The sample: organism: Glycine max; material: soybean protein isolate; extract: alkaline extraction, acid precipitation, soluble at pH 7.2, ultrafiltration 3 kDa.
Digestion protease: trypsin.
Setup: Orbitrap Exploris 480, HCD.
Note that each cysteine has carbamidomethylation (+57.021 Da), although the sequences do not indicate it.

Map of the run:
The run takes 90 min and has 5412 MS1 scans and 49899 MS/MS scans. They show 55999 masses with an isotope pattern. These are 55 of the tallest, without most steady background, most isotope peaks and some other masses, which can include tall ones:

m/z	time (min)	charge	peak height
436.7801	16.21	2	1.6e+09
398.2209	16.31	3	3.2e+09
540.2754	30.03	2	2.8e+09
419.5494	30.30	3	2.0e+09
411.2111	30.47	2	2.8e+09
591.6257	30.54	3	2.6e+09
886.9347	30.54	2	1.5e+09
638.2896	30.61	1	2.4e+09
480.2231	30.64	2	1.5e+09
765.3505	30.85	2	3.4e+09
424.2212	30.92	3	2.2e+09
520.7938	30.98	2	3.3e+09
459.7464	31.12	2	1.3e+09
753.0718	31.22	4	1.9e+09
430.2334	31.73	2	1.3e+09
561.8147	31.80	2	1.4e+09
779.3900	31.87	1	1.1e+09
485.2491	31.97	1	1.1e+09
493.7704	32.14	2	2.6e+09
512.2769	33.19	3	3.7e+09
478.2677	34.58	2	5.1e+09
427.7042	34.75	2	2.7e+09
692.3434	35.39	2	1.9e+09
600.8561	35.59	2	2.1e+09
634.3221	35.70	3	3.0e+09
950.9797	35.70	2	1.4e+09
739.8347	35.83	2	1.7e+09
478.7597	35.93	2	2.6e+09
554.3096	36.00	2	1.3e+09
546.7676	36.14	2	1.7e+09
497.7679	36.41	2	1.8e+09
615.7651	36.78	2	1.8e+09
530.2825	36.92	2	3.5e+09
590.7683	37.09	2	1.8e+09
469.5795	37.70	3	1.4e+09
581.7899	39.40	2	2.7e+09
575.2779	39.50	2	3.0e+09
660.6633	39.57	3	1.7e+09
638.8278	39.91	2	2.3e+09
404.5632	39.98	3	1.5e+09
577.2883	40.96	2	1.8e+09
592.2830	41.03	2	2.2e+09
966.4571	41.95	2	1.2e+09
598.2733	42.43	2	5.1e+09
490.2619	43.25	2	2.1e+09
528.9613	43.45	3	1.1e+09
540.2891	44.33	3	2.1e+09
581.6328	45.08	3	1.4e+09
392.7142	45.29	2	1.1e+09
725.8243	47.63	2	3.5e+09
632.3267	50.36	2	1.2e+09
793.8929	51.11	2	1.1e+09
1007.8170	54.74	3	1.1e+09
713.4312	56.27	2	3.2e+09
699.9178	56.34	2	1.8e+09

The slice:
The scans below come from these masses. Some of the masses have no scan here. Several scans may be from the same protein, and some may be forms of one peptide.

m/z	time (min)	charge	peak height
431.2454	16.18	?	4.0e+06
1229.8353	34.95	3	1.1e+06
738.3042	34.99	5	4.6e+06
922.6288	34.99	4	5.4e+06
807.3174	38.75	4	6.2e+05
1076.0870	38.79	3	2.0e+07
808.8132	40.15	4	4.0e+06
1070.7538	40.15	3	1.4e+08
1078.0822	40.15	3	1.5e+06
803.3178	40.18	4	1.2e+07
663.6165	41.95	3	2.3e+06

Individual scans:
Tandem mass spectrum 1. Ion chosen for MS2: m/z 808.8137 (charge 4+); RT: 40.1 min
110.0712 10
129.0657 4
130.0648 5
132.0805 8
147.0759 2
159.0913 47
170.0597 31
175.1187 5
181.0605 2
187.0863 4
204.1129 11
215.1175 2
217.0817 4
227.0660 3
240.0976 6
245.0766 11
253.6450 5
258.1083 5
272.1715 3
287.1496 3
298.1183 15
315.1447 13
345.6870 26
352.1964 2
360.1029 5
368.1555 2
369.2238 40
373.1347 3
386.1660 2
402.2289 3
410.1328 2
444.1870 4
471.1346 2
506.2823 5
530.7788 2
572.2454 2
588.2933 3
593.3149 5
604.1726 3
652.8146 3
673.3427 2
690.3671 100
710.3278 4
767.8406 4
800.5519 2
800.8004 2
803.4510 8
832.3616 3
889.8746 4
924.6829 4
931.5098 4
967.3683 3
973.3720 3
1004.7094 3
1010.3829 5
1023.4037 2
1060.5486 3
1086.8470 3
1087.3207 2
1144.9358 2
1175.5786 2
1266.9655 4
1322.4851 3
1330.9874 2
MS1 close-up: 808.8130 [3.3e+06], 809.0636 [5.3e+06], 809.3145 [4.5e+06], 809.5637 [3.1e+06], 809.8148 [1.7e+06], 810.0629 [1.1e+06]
Peaks accounted for: 690.3671 = y(6), 159.0913 = Imm-W, 369.2238 = y(3), 345.6870 = y(6)^2, 298.1183 = b(2)-17, 315.1447 = b(2), 245.0766 = internal DE, 110.0712 = Imm-H, 803.4510 = y(7), 240.0976 = internal QE-18, 593.3149 = y(5), 253.6450 = y(4)^2, 258.1083 = internal QE, 175.1187 = y(1), 506.2823 = y(4), 360.1029 = internal DED, 444.1870 = b(3), 767.8406 = y(13)^2, 217.0817 = internal DE-28, 889.8746 = y(15)^2, 710.3278 = y(12)^2, 931.5098 = y(8), 1266.9655 = y(21)^2, 272.1715 = y(2), 588.2933 = y(10)^2, 652.8146 = y(11)^2, 402.2289 = y(7)^2, 373.1347 = internal QDE, 287.1496 = a(2), 973.3720 = y(24)^3, 227.0660 = internal DE-18, 1060.5486 = y(9), 832.3616 = y(14)^2, 1322.4851 = y(22)-17^2, 1144.9358 = y(19)^2, 530.7788 = y(9)^2, 368.1555 = internal QEQ-18, 673.3427 = y(6)-17, 1175.5786 = y(10), 572.2454 = b(4), 386.1660 = internal QEQ, 352.1964 = y(3)-17, 1330.9874 = y(22)^2
Shortlist:
  WQEQQDEDEDEDEDDEDEQIPSHPPR plus a sodium ion in place of a proton (+21.982 Da), site not determined | 90%
Source protein: Glycinin G4 (GY4, P02858)

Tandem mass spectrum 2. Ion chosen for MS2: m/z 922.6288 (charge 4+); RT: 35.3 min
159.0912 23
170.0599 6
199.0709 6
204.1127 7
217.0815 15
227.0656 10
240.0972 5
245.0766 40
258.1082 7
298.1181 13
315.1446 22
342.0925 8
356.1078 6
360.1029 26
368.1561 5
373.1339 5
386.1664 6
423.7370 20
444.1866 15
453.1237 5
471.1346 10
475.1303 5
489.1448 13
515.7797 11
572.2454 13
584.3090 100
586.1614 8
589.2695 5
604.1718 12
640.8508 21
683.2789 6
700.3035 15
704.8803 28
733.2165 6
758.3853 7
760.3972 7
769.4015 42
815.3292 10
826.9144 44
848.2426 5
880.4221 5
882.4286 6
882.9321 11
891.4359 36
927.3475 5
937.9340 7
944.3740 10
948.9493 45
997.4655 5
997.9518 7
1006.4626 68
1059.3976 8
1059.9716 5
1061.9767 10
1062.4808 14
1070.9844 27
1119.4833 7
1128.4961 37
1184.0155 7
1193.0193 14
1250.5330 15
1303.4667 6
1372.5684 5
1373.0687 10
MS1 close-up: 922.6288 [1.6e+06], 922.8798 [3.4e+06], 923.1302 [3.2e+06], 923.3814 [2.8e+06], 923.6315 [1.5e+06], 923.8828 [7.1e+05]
Relative to scan 1, the neutral mass is about 455.26 Da heavier. Recurring here: that scan's b(2), b(3) and b(4). Moved by the same mass, divided by the ion's charge: scan 1's y(19)^2 to 1372.5684 (y(23)^2 here).
Peaks accounted for: 584.3090 = y(10)^2, 1006.4626 = y(17)^2, 948.9493 = y(16)^2, 826.9144 = y(14)^2, 769.4015 = y(13)^2, 245.0766 = internal DE, 1128.4961 = y(19)^2, 891.4359 = y(15)^2, 704.8803 = y(12)^2, 1070.9844 = y(18)^2, 360.1029 = internal DED, 159.0912 = Imm-W, 315.1446 = b(2), 640.8508 = y(11)^2, 423.7370 = y(7)^2, 700.3035 = b(5), 1250.5330 = y(21)^2, 217.0815 = internal DE-28, 444.1866 = b(3), 1062.4808 = y(18)-18^2 M+1, 1193.0193 = y(20)^2, 298.1181 = b(2)-17, 489.1448 = internal DEDE, 572.2454 = b(4), 882.9321 = y(15)-18^2 M+1, 815.3292 = b(6), 227.0656 = internal DE-18, 1061.9767 = y(18)-18^2, 1373.0687 = y(23)^2 M+1, 944.3740 = b(7), 1059.3976 = b(8), 342.0925 = internal DED-18, 760.3972 = y(13)-18^2, 997.9518 = y(17)-17^2, 1119.4833 = y(19)-18^2, 1184.0155 = y(20)-18^2, 258.1082 = internal QE, 882.4286 = y(15)-18^2, 683.2789 = b(5)-17, 386.1664 = internal QEQ, 1303.4667 = b(10), 240.0972 = internal QE-18, 368.1561 = internal QEQ-18, 927.3475 = b(7)-17, 475.1303 = internal DEDD, 997.4655 = y(17)-18^2, 1372.5684 = y(23)^2, 373.1339 = internal QDE
Shortlist:
  WQEQQDEDEDEDEDDEDEQIPSHPPRRPSH | 99%
Source protein: Glycinin G4 (GY4, P02858)

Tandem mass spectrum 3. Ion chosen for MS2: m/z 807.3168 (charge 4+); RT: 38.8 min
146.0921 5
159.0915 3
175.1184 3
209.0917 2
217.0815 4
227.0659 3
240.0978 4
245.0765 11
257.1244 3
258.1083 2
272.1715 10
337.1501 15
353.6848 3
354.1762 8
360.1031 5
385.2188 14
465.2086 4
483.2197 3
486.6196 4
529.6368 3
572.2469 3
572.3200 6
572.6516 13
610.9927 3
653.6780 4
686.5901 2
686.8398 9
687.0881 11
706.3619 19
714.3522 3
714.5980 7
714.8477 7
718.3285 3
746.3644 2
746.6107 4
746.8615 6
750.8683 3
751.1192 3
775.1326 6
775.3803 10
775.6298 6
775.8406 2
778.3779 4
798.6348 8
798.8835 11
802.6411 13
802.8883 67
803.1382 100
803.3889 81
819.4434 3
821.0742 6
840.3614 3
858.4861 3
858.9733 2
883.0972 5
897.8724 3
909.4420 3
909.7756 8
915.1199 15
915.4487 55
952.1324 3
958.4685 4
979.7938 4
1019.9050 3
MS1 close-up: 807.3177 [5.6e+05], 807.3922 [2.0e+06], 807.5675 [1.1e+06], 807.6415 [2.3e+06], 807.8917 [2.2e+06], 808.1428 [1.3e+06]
Peaks accounted for: 706.3619 = y(6), 385.2188 = y(3), 272.1715 = y(2), 353.6848 = y(6)^2, 840.3614 = y(14)^2, 175.1184 = y(1), 897.8724 = y(15)^2, 1019.9050 = y(17)^2, 159.0915 = Imm-W, 819.4434 = y(7), 572.2469 = b(4), 718.3285 = y(12)^2, 775.8406 = y(13)^2
Shortlist:
  WQEQQDEDEDEDEDDEDEQIPSHP(+15.99)PR | 35%
Source protein: Glycinin G4 (GY4, P02858), if the peptide is right

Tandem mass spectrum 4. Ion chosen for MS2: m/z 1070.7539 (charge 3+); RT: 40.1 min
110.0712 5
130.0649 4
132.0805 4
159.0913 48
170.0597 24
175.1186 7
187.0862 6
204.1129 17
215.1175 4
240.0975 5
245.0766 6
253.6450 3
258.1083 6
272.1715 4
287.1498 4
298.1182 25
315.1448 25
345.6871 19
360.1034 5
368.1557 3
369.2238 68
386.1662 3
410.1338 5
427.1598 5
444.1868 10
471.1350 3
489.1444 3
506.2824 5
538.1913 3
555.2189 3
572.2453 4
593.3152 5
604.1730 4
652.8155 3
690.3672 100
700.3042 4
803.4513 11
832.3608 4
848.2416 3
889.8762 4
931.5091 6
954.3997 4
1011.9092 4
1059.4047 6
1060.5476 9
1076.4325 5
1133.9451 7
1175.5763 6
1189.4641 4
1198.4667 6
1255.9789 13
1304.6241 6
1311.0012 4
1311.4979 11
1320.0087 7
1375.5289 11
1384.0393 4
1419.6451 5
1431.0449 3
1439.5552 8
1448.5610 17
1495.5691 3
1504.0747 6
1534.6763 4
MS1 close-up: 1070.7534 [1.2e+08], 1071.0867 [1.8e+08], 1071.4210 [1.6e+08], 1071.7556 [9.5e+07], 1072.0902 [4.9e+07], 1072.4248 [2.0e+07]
Against scan 1, the neutral mass is about 21.99 Da lighter. The peaks in common include scan 1's y(6)^2, y(7), y(8), y(9), y(10), y(11)^2, y(14)^2 and y(15)^2. Moved by the same mass, divided by the ion's charge: that scan's y(19)^2 to 1133.9451, y(21)^2 to 1255.9789, y(22)^2 to 1320.0087.
Peaks accounted for: 690.3672 = y(6), 369.2238 = y(3), 159.0913 = Imm-W, 315.1448 = b(2), 298.1182 = b(2)-17, 345.6871 = y(6)^2, 1448.5610 = y(24)^2, 1255.9789 = y(21)^2, 803.4513 = y(7), 1375.5289 = y(23)-17^2, 1311.4979 = y(22)-17^2, 444.1868 = b(3), 1060.5476 = y(9), 1439.5552 = y(24)-18^2, 1133.9451 = y(19)^2, 1320.0087 = y(22)^2, 175.1186 = y(1), 245.0766 = internal DE, 931.5091 = y(8), 1504.0747 = y(25)-17^2, 1198.4667 = y(20)^2, 1175.5763 = y(10), 1059.4047 = b(8), 258.1083 = internal QE, 1304.6241 = y(11), 110.0712 = Imm-H, 506.2824 = y(4), 1076.4325 = y(18)^2, 1419.6451 = y(12), 240.0975 = internal QE-18, 427.1598 = b(3)-17, 360.1034 = internal DED, 593.3152 = y(5), 700.3042 = b(5), 1011.9092 = y(17)^2, 572.2453 = b(4), 287.1498 = a(2), 272.1715 = y(2), 954.3997 = y(16)^2, 1311.0012 = y(22)-18^2, 889.8762 = y(15)^2, 1534.6763 = y(13), 1189.4641 = y(20)-18^2, 1384.0393 = y(23)^2, 832.3608 = y(14)^2, 368.1557 = internal QEQ-18, 386.1662 = internal QEQ, 555.2189 = b(4)-17, 253.6450 = y(4)^2, 489.1444 = internal DEDE, 652.8155 = y(11)^2
Shortlist:
  WQEQQDEDEDEDEDDEDEQIPSHPPR | 99%
Source protein: Glycinin G4 (GY4, P02858)

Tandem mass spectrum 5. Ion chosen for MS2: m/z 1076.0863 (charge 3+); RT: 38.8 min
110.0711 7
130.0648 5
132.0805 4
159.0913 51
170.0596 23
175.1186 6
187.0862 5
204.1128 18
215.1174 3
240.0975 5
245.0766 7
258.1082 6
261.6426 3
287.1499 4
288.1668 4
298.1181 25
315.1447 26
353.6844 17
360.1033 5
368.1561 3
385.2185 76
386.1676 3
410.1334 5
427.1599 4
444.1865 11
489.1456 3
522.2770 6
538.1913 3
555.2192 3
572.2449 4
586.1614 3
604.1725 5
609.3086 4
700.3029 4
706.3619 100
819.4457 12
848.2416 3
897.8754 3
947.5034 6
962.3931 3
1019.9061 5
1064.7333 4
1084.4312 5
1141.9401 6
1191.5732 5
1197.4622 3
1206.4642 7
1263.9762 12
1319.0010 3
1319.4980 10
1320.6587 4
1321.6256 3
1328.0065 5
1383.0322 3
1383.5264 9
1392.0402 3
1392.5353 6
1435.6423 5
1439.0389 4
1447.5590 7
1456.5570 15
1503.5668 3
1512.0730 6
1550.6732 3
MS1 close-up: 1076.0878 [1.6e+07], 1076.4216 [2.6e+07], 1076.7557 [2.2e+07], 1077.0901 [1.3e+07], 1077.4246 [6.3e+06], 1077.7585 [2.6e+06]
Relative to scan 4, the neutral mass is about 16.00 Da heavier. Recurring here: that scan's b(2), b(3), b(4), b(5) and y(1). Shifted by that mass, divided by the ion's charge: that scan's y(2) to 288.1668, y(3) to 385.2185, y(4) to 522.2770, y(4)^2 to 261.6426, y(5) to 609.3086.
Peaks accounted for: 706.3619 = y(6), 385.2185 = y(3), 159.0913 = Imm-W, 315.1447 = b(2), 298.1181 = b(2)-17, 353.6844 = y(6)^2, 1456.5570 = y(24)^2, 819.4457 = y(7), 1263.9762 = y(21)^2, 444.1865 = b(3), 1319.4980 = y(22)-17^2, 1383.5264 = y(23)-17^2, 1447.5590 = y(24)-18^2, 110.0711 = Imm-H, 245.0766 = internal DE, 1206.4642 = y(20)^2, 175.1186 = y(1), 1141.9401 = y(19)^2, 1512.0730 = y(25)-17^2, 522.2770 = y(4), 1392.5353 = y(23)^2 M+1, 947.5034 = y(8), 258.1082 = internal QE, 1084.4312 = y(18)^2, 1435.6423 = y(12), 1191.5732 = y(10), 360.1033 = internal DED, 1019.9061 = y(17)^2, 1328.0065 = y(22)^2, 240.0975 = internal QE-18, 609.3086 = y(5), 287.1499 = a(2), 572.2449 = b(4), 288.1668 = y(2), 427.1599 = b(3)-17, 700.3029 = b(5), 489.1456 = internal DEDE, 386.1676 = internal QEQ, 1383.0322 = y(23)-18^2, 368.1561 = internal QEQ-18, 1319.0010 = y(22)-18^2, 962.3931 = y(16)^2, 1550.6732 = y(13), 1392.0402 = y(23)^2, 555.2192 = b(4)-17, 261.6426 = y(4)^2, 1197.4622 = y(20)-18^2, 897.8754 = y(15)^2
Shortlist:
  WQEQQDEDEDEDEDDEDEQIPSHPP(+15.99)R | 80%
  WQEQQDEDEDEDEDDEDEQIPSHP(+15.99)PR | 5%
Positional isomers that this scan does not fully resolve.
Source protein: Glycinin G4 (GY4, P02858)

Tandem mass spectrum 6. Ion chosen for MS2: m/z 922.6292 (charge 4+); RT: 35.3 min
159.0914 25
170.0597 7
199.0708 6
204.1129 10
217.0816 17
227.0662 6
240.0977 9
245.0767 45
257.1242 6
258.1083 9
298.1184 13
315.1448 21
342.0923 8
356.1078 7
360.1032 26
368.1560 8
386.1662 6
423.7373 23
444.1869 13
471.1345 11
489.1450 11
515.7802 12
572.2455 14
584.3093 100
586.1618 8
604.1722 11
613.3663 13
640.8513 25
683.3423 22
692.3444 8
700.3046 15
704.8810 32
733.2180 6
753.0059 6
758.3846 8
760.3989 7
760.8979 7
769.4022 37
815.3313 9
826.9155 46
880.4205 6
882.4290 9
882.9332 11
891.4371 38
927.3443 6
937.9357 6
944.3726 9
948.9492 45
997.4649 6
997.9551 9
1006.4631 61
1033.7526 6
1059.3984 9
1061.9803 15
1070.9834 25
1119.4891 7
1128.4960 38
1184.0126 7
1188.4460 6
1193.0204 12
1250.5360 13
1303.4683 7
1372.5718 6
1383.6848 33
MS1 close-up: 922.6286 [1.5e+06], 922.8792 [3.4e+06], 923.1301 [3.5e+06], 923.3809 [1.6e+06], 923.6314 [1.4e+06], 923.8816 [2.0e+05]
The same precursor as scan 2 and at about the same time. Recurring here: that scan's y(15)^2, y(16)^2, y(17)^2, y(18)^2, y(19)^2, y(20)^2, y(21)^2 and y(23)^2.
Peaks accounted for: 584.3093 = y(10)^2, 1006.4631 = y(17)^2, 826.9155 = y(14)^2, 245.0767 = internal DE, 948.9492 = y(16)^2, 1128.4960 = y(19)^2, 891.4371 = y(15)^2, 769.4022 = y(13)^2, 704.8810 = y(12)^2, 360.1032 = internal DED, 640.8513 = y(11)^2, 159.0914 = Imm-W, 1070.9834 = y(18)^2, 423.7373 = y(7)^2, 315.1448 = b(2), 217.0816 = internal DE-28, 700.3046 = b(5), 1061.9803 = y(18)-18^2, 572.2455 = b(4), 444.1869 = b(3), 298.1184 = b(2)-17, 1250.5360 = y(21)^2, 1193.0204 = y(20)^2, 882.9332 = y(15)-18^2 M+1, 489.1450 = internal DEDE, 240.0977 = internal QE-18, 944.3726 = b(7), 997.9551 = y(17)-17^2, 815.3313 = b(6), 258.1083 = internal QE, 1059.3984 = b(8), 882.4290 = y(15)-18^2, 342.0923 = internal DED-18, 368.1560 = internal QEQ-18, 760.8979 = y(13)-18^2 M+1, 1303.4683 = b(10), 760.3989 = y(13)-18^2, 1184.0126 = y(20)-18^2, 1119.4891 = y(19)-18^2, 227.0662 = internal DE-18, 997.4649 = y(17)-18^2, 1372.5718 = y(23)^2, 386.1662 = internal QEQ, 1188.4460 = b(9), 927.3443 = b(7)-17, 257.1242 = internal QQ
Shortlist:
  WQEQQDEDEDEDEDDEDEQIPSHPPRRPSH | 99%
Source protein: Glycinin G4 (GY4, P02858)

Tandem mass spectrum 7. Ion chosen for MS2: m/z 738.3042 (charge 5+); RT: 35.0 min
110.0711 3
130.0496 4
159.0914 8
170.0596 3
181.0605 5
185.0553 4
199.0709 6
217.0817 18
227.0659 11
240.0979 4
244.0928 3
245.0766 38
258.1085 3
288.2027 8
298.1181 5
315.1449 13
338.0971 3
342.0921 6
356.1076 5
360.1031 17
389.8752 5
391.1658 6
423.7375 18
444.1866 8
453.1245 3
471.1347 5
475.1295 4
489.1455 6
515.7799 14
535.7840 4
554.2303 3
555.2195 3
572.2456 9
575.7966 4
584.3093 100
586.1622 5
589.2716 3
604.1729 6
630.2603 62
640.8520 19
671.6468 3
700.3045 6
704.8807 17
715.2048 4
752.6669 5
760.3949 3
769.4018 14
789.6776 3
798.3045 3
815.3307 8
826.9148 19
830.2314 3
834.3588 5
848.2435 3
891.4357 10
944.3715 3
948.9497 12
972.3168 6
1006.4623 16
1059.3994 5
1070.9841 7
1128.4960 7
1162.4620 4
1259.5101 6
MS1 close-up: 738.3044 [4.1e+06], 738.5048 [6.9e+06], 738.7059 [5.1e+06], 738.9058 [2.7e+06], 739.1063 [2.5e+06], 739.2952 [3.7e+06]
Same neutral mass as scan 2, in a different charge state and at about the same time. The peaks in common include scan 2's y(12)^2, y(13)^2, y(14)^2, y(15)^2, y(16)^2, y(17)^2, y(18)^2 and y(19)^2.
Peaks accounted for: 584.3093 = y(10)^2, 245.0766 = internal DE, 640.8520 = y(11)^2, 826.9148 = y(14)^2, 217.0817 = internal DE-28, 423.7375 = y(7)^2, 704.8807 = y(12)^2, 360.1031 = internal DED, 1006.4623 = y(17)^2, 769.4018 = y(13)^2, 315.1449 = b(2), 948.9497 = y(16)^2, 227.0659 = internal DE-18, 891.4357 = y(15)^2, 572.2456 = b(4), 159.0914 = Imm-W, 444.1866 = b(3), 815.3307 = b(6), 1128.4960 = y(19)^2, 1070.9841 = y(18)^2, 700.3045 = b(5), 489.1455 = internal DEDE, 342.0921 = internal DED-18, 298.1181 = b(2)-17, 389.8752 = y(10)^3, 1059.3994 = b(8), 752.6669 = y(19)^3, 535.7840 = y(9)^2, 475.1295 = internal DEDD, 575.7966 = y(10)-17^2, 240.0979 = internal QE-18, 760.3949 = y(13)-18^2, 798.3045 = b(6)-17, 110.0711 = Imm-H, 555.2195 = b(4)-17, 244.0928 = internal QD, 554.2303 = b(4)-18, 258.1085 = internal QE, 944.3715 = b(7)
Shortlist:
  WQEQQDEDEDEDEDDEDEQIPSHPPRRPSH | 99%
Source protein: Glycinin G4 (GY4, P02858)

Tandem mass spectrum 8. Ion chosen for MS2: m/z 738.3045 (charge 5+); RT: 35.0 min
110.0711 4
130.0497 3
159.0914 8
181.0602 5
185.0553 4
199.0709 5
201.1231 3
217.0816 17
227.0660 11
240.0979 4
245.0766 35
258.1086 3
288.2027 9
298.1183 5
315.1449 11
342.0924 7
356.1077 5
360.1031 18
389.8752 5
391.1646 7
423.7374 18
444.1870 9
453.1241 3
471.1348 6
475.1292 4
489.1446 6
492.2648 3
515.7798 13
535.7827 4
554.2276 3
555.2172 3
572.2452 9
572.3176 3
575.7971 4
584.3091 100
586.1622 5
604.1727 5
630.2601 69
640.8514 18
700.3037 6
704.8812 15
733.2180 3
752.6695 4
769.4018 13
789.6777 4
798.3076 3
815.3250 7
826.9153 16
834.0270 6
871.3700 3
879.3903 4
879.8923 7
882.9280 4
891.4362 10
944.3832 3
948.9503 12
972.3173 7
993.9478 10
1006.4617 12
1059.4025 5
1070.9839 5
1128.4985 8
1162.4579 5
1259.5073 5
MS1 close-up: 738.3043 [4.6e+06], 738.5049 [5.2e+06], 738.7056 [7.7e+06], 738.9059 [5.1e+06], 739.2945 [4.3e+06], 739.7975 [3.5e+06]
The same neutral mass as scan 2, in a different charge state and at about the same time. Shared peaks include scan 2's y(12)^2, y(13)^2, y(14)^2, y(15)^2, y(16)^2, y(17)^2, y(18)^2 and y(19)^2.
Peaks accounted for: 584.3091 = y(10)^2, 245.0766 = internal DE, 640.8514 = y(11)^2, 360.1031 = internal DED, 423.7374 = y(7)^2, 217.0816 = internal DE-28, 826.9153 = y(14)^2, 704.8812 = y(12)^2, 769.4018 = y(13)^2, 1006.4617 = y(17)^2, 948.9503 = y(16)^2, 227.0660 = internal DE-18, 315.1449 = b(2), 891.4362 = y(15)^2, 572.2452 = b(4), 444.1870 = b(3), 159.0914 = Imm-W, 1128.4985 = y(19)^2, 815.3250 = b(6), 342.0924 = internal DED-18, 700.3037 = b(5), 489.1446 = internal DEDE, 834.0270 = y(21)^3, 1070.9839 = y(18)^2, 389.8752 = y(10)^3, 1059.4025 = b(8), 298.1183 = b(2)-17, 752.6695 = y(19)^3, 575.7971 = y(10)-17^2, 110.0711 = Imm-H, 535.7827 = y(9)^2, 475.1292 = internal DEDD, 240.0979 = internal QE-18, 882.9280 = y(15)-17^2, 258.1086 = internal QE, 555.2172 = b(4)-17, 492.2648 = y(8)^2, 798.3076 = b(6)-17
Shortlist:
  WQEQQDEDEDEDEDDEDEQIPSHPPRRPSH | 99%
Source protein: Glycinin G4 (GY4, P02858)

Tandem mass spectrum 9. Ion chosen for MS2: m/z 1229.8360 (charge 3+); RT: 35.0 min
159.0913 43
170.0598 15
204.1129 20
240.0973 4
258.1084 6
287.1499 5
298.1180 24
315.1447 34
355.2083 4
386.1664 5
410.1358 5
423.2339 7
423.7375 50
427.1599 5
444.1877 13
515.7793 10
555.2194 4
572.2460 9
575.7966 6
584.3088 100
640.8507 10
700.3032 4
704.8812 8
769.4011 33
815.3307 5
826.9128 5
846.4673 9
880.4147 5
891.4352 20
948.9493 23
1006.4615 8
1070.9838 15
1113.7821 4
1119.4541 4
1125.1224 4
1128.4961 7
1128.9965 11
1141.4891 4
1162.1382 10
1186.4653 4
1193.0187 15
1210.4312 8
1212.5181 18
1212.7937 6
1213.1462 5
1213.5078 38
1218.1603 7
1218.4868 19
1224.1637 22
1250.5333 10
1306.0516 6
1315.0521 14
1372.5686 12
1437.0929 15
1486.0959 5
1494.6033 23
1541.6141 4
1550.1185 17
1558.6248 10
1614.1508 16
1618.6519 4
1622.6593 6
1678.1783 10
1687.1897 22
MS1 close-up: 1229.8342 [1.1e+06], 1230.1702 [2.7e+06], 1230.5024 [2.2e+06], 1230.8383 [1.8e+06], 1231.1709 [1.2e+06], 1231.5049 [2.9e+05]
Same neutral mass as scan 8, in a different charge state and at about the same time. Recurring here: that scan's y(12)^2, y(13)^2, y(14)^2, y(15)^2, y(16)^2, y(17)^2, y(18)^2 and y(19)^2.
Peaks accounted for: 584.3088 = y(10)^2, 423.7375 = y(7)^2, 159.0913 = Imm-W, 315.1447 = b(2), 769.4011 = y(13)^2, 298.1180 = b(2)-17, 1494.6033 = y(25)^2, 948.9493 = y(16)^2, 1687.1897 = y(28)^2, 1224.1637 = p-17^3, 891.4352 = y(15)^2, 1550.1185 = y(26)-17^2, 1614.1508 = y(27)-17^2, 1193.0187 = y(20)^2, 1070.9838 = y(18)^2, 1437.0929 = y(24)^2, 1315.0521 = y(22)^2, 444.1877 = b(3), 1372.5686 = y(23)^2, 1128.9965 = y(19)^2 M+1, 640.8507 = y(11)^2, 1558.6248 = y(26)^2, 1678.1783 = y(28)-18^2, 1250.5333 = y(21)^2, 846.4673 = y(7), 572.2460 = b(4), 1006.4615 = y(17)^2, 704.8812 = y(12)^2, 1128.4961 = y(19)^2, 1306.0516 = y(22)-18^2, 258.1084 = internal QE, 575.7966 = y(10)-17^2, 1622.6593 = y(27)^2, 1486.0959 = y(25)-17^2, 826.9128 = y(14)^2, 287.1499 = a(2), 815.3307 = b(6), 427.1599 = b(3)-17, 386.1664 = internal QEQ, 1125.1224 = y(28)^3, 700.3032 = b(5), 240.0973 = internal QE-18, 555.2194 = b(4)-17
Shortlist:
  WQEQQDEDEDEDEDDEDEQIPSHPPRRPSH | 99%
Source protein: Glycinin G4 (GY4, P02858)

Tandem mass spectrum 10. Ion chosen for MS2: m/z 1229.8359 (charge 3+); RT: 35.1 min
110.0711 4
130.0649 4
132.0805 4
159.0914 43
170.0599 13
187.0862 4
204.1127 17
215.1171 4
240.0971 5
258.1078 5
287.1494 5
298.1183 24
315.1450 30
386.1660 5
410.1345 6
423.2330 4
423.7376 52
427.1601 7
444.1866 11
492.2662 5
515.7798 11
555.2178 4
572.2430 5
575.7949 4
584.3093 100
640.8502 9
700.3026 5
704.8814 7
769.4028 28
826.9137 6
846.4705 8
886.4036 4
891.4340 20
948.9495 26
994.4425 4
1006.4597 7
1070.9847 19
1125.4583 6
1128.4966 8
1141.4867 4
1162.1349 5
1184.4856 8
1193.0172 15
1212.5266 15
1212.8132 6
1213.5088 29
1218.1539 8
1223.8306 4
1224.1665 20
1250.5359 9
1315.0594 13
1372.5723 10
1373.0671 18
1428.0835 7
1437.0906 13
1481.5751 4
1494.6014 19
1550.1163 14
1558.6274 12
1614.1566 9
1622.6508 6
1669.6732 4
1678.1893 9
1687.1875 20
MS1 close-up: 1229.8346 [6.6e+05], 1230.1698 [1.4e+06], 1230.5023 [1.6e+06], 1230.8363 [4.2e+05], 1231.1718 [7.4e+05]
The same neutral mass as scan 2, in a different charge state and at about the same time. Shared peaks include that scan's y(15)^2, y(16)^2, y(17)^2, y(18)^2, y(19)^2, y(20)^2, y(21)^2 and y(23)^2.
Peaks accounted for: 584.3093 = y(10)^2, 423.7376 = y(7)^2, 159.0914 = Imm-W, 315.1450 = b(2), 769.4028 = y(13)^2, 948.9495 = y(16)^2, 298.1183 = b(2)-17, 1687.1875 = y(28)^2, 1224.1665 = p-17^3, 891.4340 = y(15)^2, 1494.6014 = y(25)^2, 1070.9847 = y(18)^2, 1373.0671 = y(23)^2 M+1, 1193.0172 = y(20)^2, 1550.1163 = y(26)-17^2, 1315.0594 = y(22)^2, 1437.0906 = y(24)^2, 1558.6274 = y(26)^2, 444.1866 = b(3), 1372.5723 = y(23)^2, 640.8502 = y(11)^2, 1678.1893 = y(28)-18^2, 1614.1566 = y(27)-17^2, 1250.5359 = y(21)^2, 846.4705 = y(7), 1128.4966 = y(19)^2, 1428.0835 = y(24)-18^2, 427.1601 = b(3)-17, 704.8814 = y(12)^2, 1006.4597 = y(17)^2, 826.9137 = y(14)^2, 1622.6508 = y(27)^2, 240.0971 = internal QE-18, 287.1494 = a(2), 700.3026 = b(5), 258.1078 = internal QE, 386.1660 = internal QEQ, 492.2662 = y(8)^2, 572.2430 = b(4), 110.0711 = Imm-H, 1223.8306 = p-18^3, 575.7949 = y(10)-17^2, 555.2178 = b(4)-17
Shortlist:
  WQEQQDEDEDEDEDDEDEQIPSHPPRRPSH | 99%
Source protein: Glycinin G4 (GY4, P02858)

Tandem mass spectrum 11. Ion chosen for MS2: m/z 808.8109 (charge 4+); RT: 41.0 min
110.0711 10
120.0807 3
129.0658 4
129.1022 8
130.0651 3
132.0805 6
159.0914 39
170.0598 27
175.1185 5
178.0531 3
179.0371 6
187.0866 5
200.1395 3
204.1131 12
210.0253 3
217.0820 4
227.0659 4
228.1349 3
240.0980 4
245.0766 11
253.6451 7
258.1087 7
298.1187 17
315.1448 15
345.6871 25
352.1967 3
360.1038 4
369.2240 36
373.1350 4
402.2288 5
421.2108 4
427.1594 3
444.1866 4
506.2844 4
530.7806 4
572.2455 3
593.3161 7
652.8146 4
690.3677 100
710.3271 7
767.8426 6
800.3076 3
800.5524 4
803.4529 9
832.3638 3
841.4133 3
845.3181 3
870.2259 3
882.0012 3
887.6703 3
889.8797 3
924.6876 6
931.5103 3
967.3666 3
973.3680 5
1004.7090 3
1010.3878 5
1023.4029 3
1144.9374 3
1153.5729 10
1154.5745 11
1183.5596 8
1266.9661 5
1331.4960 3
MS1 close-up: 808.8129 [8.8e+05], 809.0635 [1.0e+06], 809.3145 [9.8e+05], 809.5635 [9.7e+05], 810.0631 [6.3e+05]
The same precursor as scan 1. A modification may sit on another residue here, which would move the fragments between the two sites. Shared peaks include that scan's y(11)^2, y(12)^2, y(13)^2, y(14)^2, y(15)^2, y(19)^2, y(21)^2 and y(24)^3.
Peaks accounted for: 690.3677 = y(6), 159.0914 = Imm-W, 369.2240 = y(3), 345.6871 = y(6)^2, 298.1187 = b(2)-17, 315.1448 = b(2), 245.0766 = internal DE, 110.0711 = Imm-H, 803.4529 = y(7), 593.3161 = y(5), 710.3271 = y(12)^2, 253.6451 = y(4)^2, 258.1087 = internal QE, 767.8426 = y(13)^2, 175.1185 = y(1), 1266.9661 = y(21)^2, 973.3680 = y(24)^3, 402.2288 = y(7)^2, 373.1350 = internal QDE, 240.0980 = internal QE-18, 360.1038 = internal DED, 506.2844 = y(4), 217.0820 = internal DE-28, 530.7806 = y(9)^2, 444.1866 = b(3), 652.8146 = y(11)^2, 227.0659 = internal DE-18, 832.3638 = y(14)^2, 1144.9374 = y(19)^2, 889.8797 = y(15)^2, 931.5103 = y(8), 572.2455 = b(4), 887.6703 = y(22)^3, 427.1594 = b(3)-17, 352.1967 = y(3)-17
Shortlist:
  WQEQQDEDEDEDEDDEDEQIPSHPPR and a sodium ion in place of a proton (+21.982 Da), position not fixed by the fragments | 90%
Source protein: Glycinin G4 (GY4, P02858)

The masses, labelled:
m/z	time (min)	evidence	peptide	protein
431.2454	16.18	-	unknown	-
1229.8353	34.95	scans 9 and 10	WQEQQDEDEDEDEDDEDEQIPSHPPRRPSH	GY4
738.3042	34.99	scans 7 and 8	WQEQQDEDEDEDEDDEDEQIPSHPPRRPSH	GY4
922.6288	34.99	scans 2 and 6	WQEQQDEDEDEDEDDEDEQIPSHPPRRPSH	GY4
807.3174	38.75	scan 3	WQEQQDEDEDEDEDDEDEQIPSHP(+15.99)PR (only a guess)	GY4, if the peptide is right
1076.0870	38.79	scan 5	WQEQQDEDEDEDEDDEDEQIPSHPP(+15.99)R (site uncertain)	GY4
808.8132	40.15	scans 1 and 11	WQEQQDEDEDEDEDDEDEQIPSHPPR, carrying a sodium ion in place of a proton (+21.982 Da) at an undetermined site	GY4
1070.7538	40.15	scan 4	WQEQQDEDEDEDEDDEDEQIPSHPPR	GY4
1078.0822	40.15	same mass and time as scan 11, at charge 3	WQEQQDEDEDEDEDDEDEQIPSHPPR + a sodium ion in place of a proton (+21.982 Da) (site open)	GY4
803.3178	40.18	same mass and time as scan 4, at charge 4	WQEQQDEDEDEDEDDEDEQIPSHPPR	GY4
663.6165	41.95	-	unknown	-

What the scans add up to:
- Scans 1, 2, 4, 5, 6, 7, 8, 9, 10 and 11: 2 peptides of Glycinin G4 (GY4, P02858). These scans cover residues 276-305 of its 563 residues. Scan 3 may belong here too.